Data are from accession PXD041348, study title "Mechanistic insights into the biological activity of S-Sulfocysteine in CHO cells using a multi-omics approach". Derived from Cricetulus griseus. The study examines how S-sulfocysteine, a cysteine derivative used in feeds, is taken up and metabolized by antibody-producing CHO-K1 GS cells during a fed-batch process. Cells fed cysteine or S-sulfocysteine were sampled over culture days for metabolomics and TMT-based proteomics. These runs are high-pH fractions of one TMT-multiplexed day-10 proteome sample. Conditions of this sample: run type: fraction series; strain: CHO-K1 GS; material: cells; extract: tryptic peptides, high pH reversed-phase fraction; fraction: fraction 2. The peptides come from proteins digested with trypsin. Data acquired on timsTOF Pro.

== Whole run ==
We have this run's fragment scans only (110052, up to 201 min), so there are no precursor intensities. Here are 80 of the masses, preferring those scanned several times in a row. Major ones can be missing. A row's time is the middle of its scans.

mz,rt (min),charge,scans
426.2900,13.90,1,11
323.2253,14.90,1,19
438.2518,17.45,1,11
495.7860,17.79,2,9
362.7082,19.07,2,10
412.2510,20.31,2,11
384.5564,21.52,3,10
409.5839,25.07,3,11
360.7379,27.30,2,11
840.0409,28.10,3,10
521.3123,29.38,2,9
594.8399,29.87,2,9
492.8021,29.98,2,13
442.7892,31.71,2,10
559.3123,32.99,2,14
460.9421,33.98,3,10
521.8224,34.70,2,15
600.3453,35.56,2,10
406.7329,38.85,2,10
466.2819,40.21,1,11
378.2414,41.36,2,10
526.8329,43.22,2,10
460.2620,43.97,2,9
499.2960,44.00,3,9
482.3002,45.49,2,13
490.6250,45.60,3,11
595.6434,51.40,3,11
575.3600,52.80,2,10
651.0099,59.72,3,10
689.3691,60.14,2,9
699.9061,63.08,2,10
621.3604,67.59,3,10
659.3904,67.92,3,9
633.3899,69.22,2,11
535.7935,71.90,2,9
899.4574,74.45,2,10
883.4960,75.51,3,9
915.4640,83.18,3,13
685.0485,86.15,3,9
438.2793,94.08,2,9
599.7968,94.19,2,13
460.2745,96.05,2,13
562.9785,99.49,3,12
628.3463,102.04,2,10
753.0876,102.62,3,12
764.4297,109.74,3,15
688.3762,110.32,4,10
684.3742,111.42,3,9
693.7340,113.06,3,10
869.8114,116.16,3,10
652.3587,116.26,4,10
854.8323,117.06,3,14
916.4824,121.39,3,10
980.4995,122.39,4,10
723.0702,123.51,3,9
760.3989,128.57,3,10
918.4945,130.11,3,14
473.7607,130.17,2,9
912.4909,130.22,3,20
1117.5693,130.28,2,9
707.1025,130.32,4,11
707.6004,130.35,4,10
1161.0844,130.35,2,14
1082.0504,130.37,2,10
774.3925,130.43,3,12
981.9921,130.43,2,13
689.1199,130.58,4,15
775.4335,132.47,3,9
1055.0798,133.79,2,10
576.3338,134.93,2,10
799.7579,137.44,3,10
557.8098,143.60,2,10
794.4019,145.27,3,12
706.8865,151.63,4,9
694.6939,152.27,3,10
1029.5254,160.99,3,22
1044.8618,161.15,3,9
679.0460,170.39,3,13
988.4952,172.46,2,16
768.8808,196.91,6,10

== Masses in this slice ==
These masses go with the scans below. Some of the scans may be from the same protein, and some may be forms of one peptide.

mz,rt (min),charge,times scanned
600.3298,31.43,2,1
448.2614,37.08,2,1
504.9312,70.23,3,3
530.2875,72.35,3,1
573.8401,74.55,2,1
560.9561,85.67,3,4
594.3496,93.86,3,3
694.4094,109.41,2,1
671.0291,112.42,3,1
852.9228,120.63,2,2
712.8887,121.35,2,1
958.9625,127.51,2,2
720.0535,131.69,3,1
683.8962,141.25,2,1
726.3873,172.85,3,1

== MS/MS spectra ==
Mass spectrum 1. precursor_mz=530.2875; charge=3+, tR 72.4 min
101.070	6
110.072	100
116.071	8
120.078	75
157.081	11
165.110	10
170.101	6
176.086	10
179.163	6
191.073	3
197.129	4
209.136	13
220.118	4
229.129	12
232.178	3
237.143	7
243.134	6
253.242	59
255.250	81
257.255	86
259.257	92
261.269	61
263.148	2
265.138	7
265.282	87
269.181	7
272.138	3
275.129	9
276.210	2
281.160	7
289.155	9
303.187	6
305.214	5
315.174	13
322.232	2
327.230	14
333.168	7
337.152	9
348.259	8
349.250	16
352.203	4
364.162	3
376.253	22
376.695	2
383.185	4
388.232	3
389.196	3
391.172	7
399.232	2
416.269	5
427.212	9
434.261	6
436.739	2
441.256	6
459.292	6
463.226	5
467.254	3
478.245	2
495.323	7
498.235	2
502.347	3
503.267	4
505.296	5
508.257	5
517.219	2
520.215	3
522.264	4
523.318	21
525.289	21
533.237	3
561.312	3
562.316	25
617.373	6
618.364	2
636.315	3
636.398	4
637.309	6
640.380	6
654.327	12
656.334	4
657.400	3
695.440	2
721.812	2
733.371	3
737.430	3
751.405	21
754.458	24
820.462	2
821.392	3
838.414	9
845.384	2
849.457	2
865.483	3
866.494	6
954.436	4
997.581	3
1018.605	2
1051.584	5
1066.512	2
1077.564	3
Annotated peaks: y(3) = 388.232, y(4) = 525.289, y(4) 2+ = 263.148, y(5) = 654.327, y(7) = 838.414, y(9) = 1066.512, b(1) = 376.253, b(2) = 523.318, b(3) = 636.398, y(2)-NH3 = 272.138, y(4)-NH3 = 508.257, y(5)-H2O = 636.315, y(5)-NH3 = 637.309, y(6)-H2O = 733.371, y(7)-NH3 = 821.392, b(5)-H2O = 820.462, a(1) = 348.259, a(2) = 495.323, internal PEH = 364.162, internal PEHV = 463.226, Imm-H = 110.072, Imm-F = 120.078, tag ion = 305.214
Rank 1: (tmtpro)-AFLDSPEHVNR 70% or other 30%
Source protein: Glutathione S-transferase (A0A8C2QI34), if the peptide is right

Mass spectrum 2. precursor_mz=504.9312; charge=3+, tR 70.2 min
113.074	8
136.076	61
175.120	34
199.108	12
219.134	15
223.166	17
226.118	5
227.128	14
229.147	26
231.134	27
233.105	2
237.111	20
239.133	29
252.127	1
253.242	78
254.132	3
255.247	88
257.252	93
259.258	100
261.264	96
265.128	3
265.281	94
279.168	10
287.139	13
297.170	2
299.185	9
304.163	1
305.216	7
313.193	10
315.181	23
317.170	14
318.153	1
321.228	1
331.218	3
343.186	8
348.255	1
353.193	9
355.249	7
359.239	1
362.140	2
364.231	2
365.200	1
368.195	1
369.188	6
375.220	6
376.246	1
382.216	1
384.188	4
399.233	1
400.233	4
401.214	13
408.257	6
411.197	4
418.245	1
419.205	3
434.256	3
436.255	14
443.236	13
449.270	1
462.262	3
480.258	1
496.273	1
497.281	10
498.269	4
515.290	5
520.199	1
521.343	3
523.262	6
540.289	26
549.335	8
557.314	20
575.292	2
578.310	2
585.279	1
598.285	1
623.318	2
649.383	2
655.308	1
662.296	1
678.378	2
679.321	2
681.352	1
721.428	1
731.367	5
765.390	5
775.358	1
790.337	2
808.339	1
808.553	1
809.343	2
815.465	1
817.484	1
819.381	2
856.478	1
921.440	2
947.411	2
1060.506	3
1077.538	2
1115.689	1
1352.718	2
Annotated peaks: y(1) = 175.120, y(2) = 331.218, y(4) = 557.314, y(8) = 1077.538, b(1) = 436.255, b(2) = 549.335, b(3) = 678.378, y(3)-NH3 = 443.236, y(4)-NH3 = 540.289, y(5)-NH3 = 655.308, y(7)-NH3 = 947.411, y(8)-NH3 = 1060.506, a(1) = 408.257, a(2) = 521.343, Imm-Y = 136.076, tag ion = 305.216
Rank 1: (tmtpro)-MIEYDPERR 99%
Source protein: H/ACA ribonucleoprotein complex subunit DKC1 (Dkc1, G3HV92)

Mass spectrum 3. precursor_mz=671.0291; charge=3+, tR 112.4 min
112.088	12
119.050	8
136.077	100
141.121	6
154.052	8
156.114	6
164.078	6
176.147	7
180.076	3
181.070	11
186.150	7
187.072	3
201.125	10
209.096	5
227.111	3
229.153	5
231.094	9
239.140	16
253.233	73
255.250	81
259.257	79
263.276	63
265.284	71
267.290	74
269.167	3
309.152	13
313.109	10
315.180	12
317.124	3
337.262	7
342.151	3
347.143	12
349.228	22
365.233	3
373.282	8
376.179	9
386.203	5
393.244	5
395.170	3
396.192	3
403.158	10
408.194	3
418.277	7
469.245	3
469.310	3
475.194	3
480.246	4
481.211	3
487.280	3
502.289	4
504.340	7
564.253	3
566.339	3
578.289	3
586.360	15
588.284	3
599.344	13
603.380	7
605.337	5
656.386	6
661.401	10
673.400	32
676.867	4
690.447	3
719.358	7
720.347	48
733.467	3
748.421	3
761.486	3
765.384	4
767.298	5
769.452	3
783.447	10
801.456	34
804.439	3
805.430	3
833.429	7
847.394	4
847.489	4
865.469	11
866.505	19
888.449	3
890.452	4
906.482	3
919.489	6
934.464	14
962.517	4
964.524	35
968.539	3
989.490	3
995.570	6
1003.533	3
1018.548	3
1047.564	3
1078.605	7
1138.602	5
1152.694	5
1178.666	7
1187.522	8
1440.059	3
Annotated peaks: y(5) = 586.360, y(6) = 673.400, y(7) = 801.456, y(8) = 964.524, y(10) = 1178.666, b(4) = 720.347, b(5) = 833.429, b(6) = 934.464, b(7) = 1047.564, y(7)-H2O = 783.447, b(3)-NH3 = 588.284, a(6) = 906.482, internal SNAI = 386.203, Imm-R-NH3 = 112.088, Imm-Y = 136.077
Rank 1: (tmtpro)-QDGDITLYQSNAILR 99%
Source protein: Glutathione S-transferase (A0A8C2QI34)

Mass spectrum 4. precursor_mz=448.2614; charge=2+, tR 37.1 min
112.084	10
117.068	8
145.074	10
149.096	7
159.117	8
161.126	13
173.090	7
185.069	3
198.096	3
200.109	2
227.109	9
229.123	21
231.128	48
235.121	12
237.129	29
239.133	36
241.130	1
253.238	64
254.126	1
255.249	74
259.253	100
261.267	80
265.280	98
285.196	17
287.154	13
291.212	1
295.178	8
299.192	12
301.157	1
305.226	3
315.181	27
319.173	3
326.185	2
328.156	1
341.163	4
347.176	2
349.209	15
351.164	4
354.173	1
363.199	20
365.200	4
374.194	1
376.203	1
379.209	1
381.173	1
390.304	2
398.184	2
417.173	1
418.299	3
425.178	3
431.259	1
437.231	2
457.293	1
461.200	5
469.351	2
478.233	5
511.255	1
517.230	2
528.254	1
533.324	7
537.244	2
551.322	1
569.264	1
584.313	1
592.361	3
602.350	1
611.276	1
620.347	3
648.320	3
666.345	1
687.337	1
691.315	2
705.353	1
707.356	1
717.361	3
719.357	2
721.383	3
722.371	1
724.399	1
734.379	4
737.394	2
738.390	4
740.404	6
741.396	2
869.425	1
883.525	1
Annotated peaks: none made
Rank 1: no confident match

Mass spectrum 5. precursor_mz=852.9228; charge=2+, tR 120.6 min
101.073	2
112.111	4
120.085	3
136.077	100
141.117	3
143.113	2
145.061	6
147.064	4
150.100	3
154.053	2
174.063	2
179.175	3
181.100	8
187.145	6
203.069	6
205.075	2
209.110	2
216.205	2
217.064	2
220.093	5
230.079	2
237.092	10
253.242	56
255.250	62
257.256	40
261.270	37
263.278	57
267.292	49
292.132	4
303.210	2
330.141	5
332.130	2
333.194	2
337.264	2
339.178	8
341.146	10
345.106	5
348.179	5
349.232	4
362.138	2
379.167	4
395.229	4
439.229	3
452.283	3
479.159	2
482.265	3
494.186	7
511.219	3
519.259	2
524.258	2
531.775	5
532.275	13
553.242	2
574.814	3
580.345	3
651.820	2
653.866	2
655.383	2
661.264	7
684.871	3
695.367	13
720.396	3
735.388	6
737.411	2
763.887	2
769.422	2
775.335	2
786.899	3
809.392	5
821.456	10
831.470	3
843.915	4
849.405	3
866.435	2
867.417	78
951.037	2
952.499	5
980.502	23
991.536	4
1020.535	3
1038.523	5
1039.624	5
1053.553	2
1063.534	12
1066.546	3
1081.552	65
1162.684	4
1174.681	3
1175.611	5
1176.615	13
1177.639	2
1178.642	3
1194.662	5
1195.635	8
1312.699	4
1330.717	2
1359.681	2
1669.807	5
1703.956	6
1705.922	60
Annotated peaks: y(2) = 220.093, y(4) = 511.219, b(1) = 452.283, b(2) = 580.345, b(3) = 695.367, b(5) = 867.417, b(6) = 980.502, b(7) = 1081.552, y(2)-NH3 = 203.069, y(3)-H2O = 330.141, y(4)-NH3 = 494.186, b(5)-H2O = 849.405, b(7)-H2O = 1063.534, b(8)-H2O = 1176.615, a(7) = 1053.553, prec-H2O 2+ = 843.915, Imm-Y = 136.077
Rank 1: (tmtpro)-FQDGDITLYQSN 99%
Source protein: Glutathione S-transferase (A0A8C2QI34)

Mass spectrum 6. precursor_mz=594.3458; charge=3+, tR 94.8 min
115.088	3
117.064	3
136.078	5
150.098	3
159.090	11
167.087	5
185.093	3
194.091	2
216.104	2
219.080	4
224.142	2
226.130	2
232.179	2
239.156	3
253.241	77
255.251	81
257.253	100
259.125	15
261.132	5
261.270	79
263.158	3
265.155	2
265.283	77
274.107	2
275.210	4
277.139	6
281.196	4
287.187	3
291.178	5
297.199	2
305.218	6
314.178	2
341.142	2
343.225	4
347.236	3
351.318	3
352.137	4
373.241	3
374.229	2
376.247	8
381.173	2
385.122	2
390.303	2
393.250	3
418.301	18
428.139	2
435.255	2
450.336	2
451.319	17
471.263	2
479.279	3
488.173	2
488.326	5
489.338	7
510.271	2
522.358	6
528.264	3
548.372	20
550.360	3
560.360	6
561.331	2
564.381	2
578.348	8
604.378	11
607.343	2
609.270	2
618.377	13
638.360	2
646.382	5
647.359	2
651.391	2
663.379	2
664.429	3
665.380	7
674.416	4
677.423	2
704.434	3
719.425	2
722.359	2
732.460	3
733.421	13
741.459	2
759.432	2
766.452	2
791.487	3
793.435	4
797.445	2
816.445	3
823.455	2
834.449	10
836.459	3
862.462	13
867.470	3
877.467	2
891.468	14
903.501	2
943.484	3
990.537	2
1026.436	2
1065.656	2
Annotated peaks: y(1) = 451.319, y(2) = 548.372, y(5) = 791.487, b(1) = 376.247, b(2) = 489.338, b(3) = 618.377, b(4) = 719.425, b(5) = 834.449, b(6) = 891.468, b(7) = 990.537, b(5)-H2O = 816.445
Rank 1: (tmtpro)-ALETDGVSGVPK(tmtpro) 90%
Source protein: SUZ12 polycomb repressive complex 2 subunit (Suz12, A0A8C2LZF2)

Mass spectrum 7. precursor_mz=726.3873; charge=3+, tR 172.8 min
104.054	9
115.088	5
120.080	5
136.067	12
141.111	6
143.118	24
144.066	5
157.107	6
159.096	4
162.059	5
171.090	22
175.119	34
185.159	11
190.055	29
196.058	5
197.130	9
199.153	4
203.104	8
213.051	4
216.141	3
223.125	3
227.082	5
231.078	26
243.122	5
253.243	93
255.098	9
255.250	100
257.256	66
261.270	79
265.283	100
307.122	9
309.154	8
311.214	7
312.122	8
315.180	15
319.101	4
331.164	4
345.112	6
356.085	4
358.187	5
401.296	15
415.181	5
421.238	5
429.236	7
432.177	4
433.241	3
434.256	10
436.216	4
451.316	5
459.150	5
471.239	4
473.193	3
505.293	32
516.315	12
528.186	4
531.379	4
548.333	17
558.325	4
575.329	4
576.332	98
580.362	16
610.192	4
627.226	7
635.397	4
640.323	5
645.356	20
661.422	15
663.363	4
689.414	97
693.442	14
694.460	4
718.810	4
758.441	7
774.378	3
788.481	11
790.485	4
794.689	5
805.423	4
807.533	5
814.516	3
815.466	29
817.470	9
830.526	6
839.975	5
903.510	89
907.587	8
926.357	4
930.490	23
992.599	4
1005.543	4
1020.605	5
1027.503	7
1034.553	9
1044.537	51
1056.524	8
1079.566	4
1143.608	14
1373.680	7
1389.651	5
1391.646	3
Annotated peaks: y(1) = 175.119, y(4) = 516.315, y(5) = 645.356, y(6) = 758.441, y(7) = 815.466, y(8) = 930.490, y(9) = 1044.537, y(10) = 1143.608, b(1) = 434.256, b(2) = 505.293, b(3) = 576.332, b(4) = 689.414, b(5) = 788.481, b(6) = 903.510, b(7) = 1034.553, y(1)-H2O = 157.107, y(9)-NH3 = 1027.503, b(3)-H2O = 558.325, a(3) = 548.333, a(4) = 661.422, internal DGLE = 415.181, Imm-M = 104.054
Rank 1: (tmtpro)-EAALVDMVNDGLEDLIR 99%
Source protein: Glutathione S-transferase (A0A8C2QI34)

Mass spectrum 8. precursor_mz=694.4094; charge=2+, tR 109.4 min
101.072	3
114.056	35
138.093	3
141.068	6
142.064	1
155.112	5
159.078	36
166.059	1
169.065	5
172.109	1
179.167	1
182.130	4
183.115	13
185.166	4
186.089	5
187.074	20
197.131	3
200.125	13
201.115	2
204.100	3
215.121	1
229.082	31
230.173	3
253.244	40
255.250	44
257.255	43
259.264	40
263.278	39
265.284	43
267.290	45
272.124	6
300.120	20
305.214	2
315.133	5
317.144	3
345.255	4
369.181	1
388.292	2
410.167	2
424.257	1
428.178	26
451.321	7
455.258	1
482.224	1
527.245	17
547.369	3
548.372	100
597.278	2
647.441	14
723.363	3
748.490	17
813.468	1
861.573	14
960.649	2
Annotated peaks: y(1) = 451.321, y(2) = 548.372, y(3) = 647.441, y(4) = 748.490, y(5) = 861.573, y(6) = 960.649, b(1) = 114.056, b(2) = 229.082, b(3) = 300.120, b(4) = 428.178, b(5) = 527.245, b(4)-H2O = 410.167, b(7)-H2O = 723.363, a(3) = 272.124, internal DAQ = 315.133, Imm-Q = 101.072, tag ion = 305.214
Rank 1: (ac)-ADAQVITVPK(tmtpro) 99%
Source protein: H/ACA ribonucleoprotein complex subunit DKC1 (Dkc1, G3HV92)

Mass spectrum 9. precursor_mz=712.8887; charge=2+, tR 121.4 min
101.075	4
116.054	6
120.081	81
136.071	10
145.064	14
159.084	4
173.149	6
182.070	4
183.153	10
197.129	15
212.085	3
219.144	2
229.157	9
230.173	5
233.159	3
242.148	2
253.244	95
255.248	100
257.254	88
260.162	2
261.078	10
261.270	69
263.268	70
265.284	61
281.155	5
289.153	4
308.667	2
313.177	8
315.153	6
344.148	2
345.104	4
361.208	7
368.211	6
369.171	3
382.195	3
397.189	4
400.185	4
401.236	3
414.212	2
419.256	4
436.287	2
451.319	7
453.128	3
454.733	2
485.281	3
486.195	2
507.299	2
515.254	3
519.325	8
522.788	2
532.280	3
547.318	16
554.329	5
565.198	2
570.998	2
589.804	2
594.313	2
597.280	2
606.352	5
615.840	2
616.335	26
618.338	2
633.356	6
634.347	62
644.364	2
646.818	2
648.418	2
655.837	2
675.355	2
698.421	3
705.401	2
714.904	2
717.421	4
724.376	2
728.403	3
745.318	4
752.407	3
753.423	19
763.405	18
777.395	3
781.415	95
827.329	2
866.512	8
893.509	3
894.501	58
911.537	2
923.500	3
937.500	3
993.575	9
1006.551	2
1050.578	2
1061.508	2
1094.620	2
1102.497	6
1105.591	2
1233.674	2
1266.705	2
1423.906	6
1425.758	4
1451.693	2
Annotated peaks: y(2) = 260.162, y(6) = 644.364, b(2) = 419.256, b(3) = 547.318, b(4) = 634.347, b(5) = 781.415, b(6) = 894.501, b(7) = 993.575, b(8) = 1050.578, y(2)-H2O = 242.148, b(4)-H2O = 616.335, b(5)-H2O = 763.405, a(3) = 519.325, a(4) = 606.352, a(5) = 753.423, a(6) = 866.512, internal VGDQ = 400.185, Imm-F = 120.081
Rank 1: (tmtpro)-GGQSFIVGDQI 99%
Source protein: Glutathione S-transferase (A0A8C2QI34)

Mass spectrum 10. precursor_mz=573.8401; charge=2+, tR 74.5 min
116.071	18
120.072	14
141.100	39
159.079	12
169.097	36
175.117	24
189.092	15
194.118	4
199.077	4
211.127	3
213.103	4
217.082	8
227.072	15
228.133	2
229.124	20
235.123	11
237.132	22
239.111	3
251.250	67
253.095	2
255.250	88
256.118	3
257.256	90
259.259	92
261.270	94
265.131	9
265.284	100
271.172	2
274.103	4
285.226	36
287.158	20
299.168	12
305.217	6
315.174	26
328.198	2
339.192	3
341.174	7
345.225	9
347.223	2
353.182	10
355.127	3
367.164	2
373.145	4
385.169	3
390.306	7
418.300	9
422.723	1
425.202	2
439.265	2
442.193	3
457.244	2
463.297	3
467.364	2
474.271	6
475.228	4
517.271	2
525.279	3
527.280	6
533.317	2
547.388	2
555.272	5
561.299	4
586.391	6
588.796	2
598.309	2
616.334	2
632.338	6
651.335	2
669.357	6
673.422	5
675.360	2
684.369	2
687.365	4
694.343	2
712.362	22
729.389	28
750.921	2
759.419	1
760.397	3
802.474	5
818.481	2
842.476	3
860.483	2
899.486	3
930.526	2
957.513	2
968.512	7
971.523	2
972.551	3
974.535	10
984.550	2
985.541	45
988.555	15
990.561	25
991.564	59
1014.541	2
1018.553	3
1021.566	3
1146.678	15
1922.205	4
Annotated peaks: y(1) = 175.117, y(3) = 345.225, y(4) = 474.271, y(5) = 561.299, y(6) = 632.338, y(7) = 729.389, b(1) = 418.300, b(3) = 586.391, b(4) = 673.422, b(5) = 802.474, y(2)-NH3 = 271.172, y(3)-NH3 = 328.198, y(4)-NH3 = 457.244, y(4)-NH3 2+ = 229.124, y(7)-NH3 = 712.362, a(1) = 390.306, prec = 1146.678, tag ion = 305.217
Rank 1: (tmtpro)-LPASEGLR 90%
Source protein: Microtubule-associated protein 1S (H671_1g2639, A0A061IMC6)

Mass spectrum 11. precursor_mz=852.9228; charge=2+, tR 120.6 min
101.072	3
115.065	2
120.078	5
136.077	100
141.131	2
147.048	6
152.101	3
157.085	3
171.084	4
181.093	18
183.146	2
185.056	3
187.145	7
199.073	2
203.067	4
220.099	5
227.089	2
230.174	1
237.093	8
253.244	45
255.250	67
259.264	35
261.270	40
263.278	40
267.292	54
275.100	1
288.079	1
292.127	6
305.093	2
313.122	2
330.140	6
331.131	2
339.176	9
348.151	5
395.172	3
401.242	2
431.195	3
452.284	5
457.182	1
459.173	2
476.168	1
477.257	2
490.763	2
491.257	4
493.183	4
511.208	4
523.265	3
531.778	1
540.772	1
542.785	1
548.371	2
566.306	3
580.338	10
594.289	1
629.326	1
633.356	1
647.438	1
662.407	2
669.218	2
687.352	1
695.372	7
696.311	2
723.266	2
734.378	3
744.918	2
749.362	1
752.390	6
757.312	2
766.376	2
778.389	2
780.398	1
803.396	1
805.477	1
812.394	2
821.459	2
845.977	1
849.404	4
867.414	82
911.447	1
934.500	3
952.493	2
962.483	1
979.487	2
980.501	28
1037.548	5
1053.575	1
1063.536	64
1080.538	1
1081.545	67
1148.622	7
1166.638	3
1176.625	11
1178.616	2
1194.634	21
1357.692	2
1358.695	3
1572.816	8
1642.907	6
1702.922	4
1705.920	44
The same precursor as scan 5 and at about the same time. Recurring here: that scan's b(1), b(2), b(3), b(5), b(6), b(7) and y(4).
Annotated peaks: y(3) = 348.151, y(4) = 511.208, b(1) = 452.284, b(2) = 580.338, b(3) = 695.372, b(4) = 752.390, b(5) = 867.414, b(6) = 980.501, b(7) = 1081.545, b(8) = 1194.634, b(9) = 1357.692, y(2)-NH3 = 203.067, y(3)-H2O = 330.140, y(3)-NH3 = 331.131, b(4)-H2O = 734.378, b(5)-H2O = 849.404, b(6)-H2O = 962.483, b(7)-H2O = 1063.536, b(8)-H2O = 1176.625, a(8) = 1166.638, internal YQ = 292.127, Imm-Q = 101.072, Imm-F = 120.078, Imm-Y = 136.077
Rank 1: (tmtpro)-FQDGDITLYQSN 99%
Source protein: Glutathione S-transferase (A0A8C2QI34)

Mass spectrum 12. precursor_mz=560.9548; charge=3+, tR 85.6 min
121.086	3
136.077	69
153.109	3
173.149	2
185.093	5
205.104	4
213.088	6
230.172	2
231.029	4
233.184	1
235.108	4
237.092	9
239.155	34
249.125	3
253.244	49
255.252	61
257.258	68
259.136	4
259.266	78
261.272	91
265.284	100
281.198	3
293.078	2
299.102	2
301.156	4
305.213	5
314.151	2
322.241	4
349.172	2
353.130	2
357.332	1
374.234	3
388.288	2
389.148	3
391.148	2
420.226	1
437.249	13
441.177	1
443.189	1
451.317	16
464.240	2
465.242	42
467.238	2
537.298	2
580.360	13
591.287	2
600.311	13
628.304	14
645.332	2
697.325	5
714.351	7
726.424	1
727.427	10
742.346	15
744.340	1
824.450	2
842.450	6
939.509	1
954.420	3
Annotated peaks: none made
Rank 1: no confident match

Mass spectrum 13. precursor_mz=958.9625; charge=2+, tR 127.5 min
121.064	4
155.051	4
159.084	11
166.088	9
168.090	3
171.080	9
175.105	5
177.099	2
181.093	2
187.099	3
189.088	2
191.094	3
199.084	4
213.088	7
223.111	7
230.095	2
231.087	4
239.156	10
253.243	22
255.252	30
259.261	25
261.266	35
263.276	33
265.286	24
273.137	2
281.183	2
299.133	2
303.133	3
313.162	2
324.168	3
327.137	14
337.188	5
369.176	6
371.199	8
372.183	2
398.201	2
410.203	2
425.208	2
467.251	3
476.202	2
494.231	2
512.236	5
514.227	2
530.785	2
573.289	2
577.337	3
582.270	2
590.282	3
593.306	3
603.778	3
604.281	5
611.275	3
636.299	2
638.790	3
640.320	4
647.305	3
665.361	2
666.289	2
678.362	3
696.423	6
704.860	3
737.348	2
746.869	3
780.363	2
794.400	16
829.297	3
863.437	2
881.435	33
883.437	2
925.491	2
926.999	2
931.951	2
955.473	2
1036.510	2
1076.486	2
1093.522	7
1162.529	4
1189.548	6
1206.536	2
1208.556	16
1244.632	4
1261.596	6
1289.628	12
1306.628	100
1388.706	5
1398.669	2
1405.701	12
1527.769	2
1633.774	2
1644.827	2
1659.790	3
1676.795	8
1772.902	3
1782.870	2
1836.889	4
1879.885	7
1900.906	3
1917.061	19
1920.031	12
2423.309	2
Annotated peaks: y(1) = 166.088, y(2) = 223.111, y(4) = 425.208, y(5) = 512.236, y(10) = 1036.510, b(3) = 665.361, b(4) = 794.400, b(5) = 881.435, b(7) = 1093.522, b(9) = 1306.628, b(10) = 1405.701, y(5)-H2O = 494.231, b(5)-H2O = 863.437, b(8)-H2O = 1189.548, b(13)-H2O = 1676.795
Rank 1: (tmtpro)-LC(cam)SESPDNVVSTTGF 99%
Source protein: ADP-ribosylation factor-like protein 15 (Arl15, A0A9J7J9R1)

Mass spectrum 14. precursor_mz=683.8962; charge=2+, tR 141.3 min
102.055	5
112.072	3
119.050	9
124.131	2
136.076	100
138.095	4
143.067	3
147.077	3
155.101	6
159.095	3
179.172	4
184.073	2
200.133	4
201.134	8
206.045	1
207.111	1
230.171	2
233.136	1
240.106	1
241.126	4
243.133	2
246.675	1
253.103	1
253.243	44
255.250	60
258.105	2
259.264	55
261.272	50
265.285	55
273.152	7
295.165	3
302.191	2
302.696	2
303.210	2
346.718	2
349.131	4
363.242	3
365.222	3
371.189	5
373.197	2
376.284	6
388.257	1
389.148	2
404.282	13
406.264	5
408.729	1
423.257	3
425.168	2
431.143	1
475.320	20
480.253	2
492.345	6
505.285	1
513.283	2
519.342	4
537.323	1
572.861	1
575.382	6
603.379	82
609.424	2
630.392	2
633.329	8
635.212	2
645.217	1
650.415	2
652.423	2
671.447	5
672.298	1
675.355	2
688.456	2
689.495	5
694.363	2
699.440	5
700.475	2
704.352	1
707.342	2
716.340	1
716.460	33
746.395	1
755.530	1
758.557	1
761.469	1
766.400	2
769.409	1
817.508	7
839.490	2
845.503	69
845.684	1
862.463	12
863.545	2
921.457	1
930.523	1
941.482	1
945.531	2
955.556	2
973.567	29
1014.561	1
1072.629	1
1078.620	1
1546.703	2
Annotated peaks: y(2) = 295.165, b(1) = 404.282, b(2) = 475.320, b(3) = 603.379, b(4) = 716.460, b(5) = 845.503, b(6) = 973.567, b(7) = 1072.629, y(5)-H2O = 633.329, b(4)-NH3 = 699.440, b(6)-H2O = 955.556, a(1) = 376.284, a(3) = 575.382, a(5) = 817.508, internal LE = 243.133, internal QLE = 371.189, Imm-E = 102.055, Imm-Y = 136.076
Rank 1: (tmtpro)-VAQLEQVYI 99%
Source protein: Small nuclear ribonucleoprotein Sm D3 (Snrpd3, A0A8C2QMS9)

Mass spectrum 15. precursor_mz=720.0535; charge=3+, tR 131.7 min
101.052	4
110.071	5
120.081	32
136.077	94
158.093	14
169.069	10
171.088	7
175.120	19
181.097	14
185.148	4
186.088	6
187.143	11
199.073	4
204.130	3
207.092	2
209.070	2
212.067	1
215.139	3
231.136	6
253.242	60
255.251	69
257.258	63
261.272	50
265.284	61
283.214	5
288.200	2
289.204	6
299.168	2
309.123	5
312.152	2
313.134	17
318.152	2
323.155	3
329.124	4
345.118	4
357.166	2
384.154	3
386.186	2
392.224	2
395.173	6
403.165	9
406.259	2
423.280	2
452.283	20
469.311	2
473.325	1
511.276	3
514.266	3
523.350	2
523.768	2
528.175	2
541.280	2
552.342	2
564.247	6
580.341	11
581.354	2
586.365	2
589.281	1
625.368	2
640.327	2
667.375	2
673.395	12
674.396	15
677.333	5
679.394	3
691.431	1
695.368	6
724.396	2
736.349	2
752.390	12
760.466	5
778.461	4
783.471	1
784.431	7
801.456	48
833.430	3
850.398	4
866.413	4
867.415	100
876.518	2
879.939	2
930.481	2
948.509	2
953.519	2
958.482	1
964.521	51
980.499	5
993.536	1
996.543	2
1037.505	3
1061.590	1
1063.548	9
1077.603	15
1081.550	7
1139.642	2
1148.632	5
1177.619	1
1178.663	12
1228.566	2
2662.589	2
Relative to scan 3, this peptide measures about 147.07 Da heavier. Shared peaks include that scan's y(5), y(6), y(7), y(8) and y(10). Moved by the same mass: that scan's b(4) to 867.415 (b(5) here), b(5) to 980.499 (b(6) here), b(6) to 1081.550 (b(7) here).
Annotated peaks: y(1) = 175.120, y(2) = 288.200, y(5) = 586.365, y(6) = 673.395, y(7) = 801.456, y(8) = 964.521, y(9) = 1077.603, y(10) = 1178.663, b(1) = 452.283, b(2) = 580.341, b(3) = 695.368, b(4) = 752.390, b(5) = 867.415, b(6) = 980.499, b(7) = 1081.550, y(1)-NH3 = 158.093, y(7)-NH3 = 784.431, y(7)-H2O 2+ = 392.224, a(2) = 552.342, a(3) = 667.375, a(4) = 724.396, internal NA = 186.088, internal IT-CO = 187.143, internal IT = 215.139, Imm-F = 120.081, Imm-Y = 136.077
Rank 1: (tmtpro)-FQDGDITLYQSNAILR 99%
Source protein: Glutathione S-transferase (A0A8C2QI34)

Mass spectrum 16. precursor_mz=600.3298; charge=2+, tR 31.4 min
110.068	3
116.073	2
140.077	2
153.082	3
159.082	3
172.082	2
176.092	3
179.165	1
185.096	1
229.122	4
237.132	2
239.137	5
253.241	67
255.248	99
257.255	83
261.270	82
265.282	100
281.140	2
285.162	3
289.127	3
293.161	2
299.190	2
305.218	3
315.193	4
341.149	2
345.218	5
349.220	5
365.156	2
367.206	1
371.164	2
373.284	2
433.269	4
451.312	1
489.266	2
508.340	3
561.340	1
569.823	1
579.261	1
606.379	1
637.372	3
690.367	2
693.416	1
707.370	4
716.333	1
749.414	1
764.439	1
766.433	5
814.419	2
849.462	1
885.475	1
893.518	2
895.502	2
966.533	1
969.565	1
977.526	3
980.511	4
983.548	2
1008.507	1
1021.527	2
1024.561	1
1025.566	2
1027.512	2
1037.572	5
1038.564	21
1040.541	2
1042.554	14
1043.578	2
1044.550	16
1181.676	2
Annotated peaks: y(7) = 707.370, b(3) = 606.379, b(4) = 693.416, y(6)-NH3 2+ = 289.127, b(6)-H2O = 849.462
Rank 1: (tmtpro)-STISSSASR 90%
Source protein: Microtubule-associated protein 1S (H671_1g2639, A0A061IMC6)

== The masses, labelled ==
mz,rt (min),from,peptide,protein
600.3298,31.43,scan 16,(tmtpro)-STISSSASR,Microtubule-associated protein 1S (A0A061IMC6)
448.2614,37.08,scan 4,not assigned,-
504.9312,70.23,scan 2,(tmtpro)-MIEYDPERR,Dkc1
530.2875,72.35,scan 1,(tmtpro)-AFLDSPEHVNR (uncertain),"Glutathione S-transferase (A0A8C2QI34), if the peptide is right"
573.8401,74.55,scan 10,(tmtpro)-LPASEGLR,Microtubule-associated protein 1S (A0A061IMC6)
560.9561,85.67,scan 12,not assigned,-
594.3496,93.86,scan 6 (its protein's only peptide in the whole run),(tmtpro)-ALETDGVSGVPK(tmtpro),Suz12 (rests on one peptide)
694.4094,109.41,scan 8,(ac)-ADAQVITVPK(tmtpro),Dkc1
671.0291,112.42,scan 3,(tmtpro)-QDGDITLYQSNAILR,Glutathione S-transferase (A0A8C2QI34)
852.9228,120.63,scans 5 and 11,(tmtpro)-FQDGDITLYQSN,Glutathione S-transferase (A0A8C2QI34)
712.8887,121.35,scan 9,(tmtpro)-GGQSFIVGDQI,Glutathione S-transferase (A0A8C2QI34)
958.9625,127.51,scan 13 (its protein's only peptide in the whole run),(tmtpro)-LC(cam)SESPDNVVSTTGF,Arl15 (rests on one peptide)
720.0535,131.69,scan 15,(tmtpro)-FQDGDITLYQSNAILR,Glutathione S-transferase (A0A8C2QI34)
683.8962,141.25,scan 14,(tmtpro)-VAQLEQVYI,Snrpd3
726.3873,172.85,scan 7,(tmtpro)-EAALVDMVNDGLEDLIR,Glutathione S-transferase (A0A8C2QI34)

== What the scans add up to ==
- Scans 2 and 8: 2 peptides of H/ACA ribonucleoprotein complex subunit DKC1 (Dkc1, G3HV92). These scans cover residues 2-11 and 204-212 of its 513 residues.
- Scans 3, 5, 7, 9, 11 and 15: 5 peptides of Glutathione S-transferase (A0A8C2QI34). These scans cover residues 71-86, 101-117 and 154-164 of its 225 residues. Scan 1 may belong here too.
- Scans 10 and 16: 2 peptides of Microtubule-associated protein 1S (H671_1g2639, A0A061IMC6). These scans cover residues 212-219 and 497-505 of its 996 residues.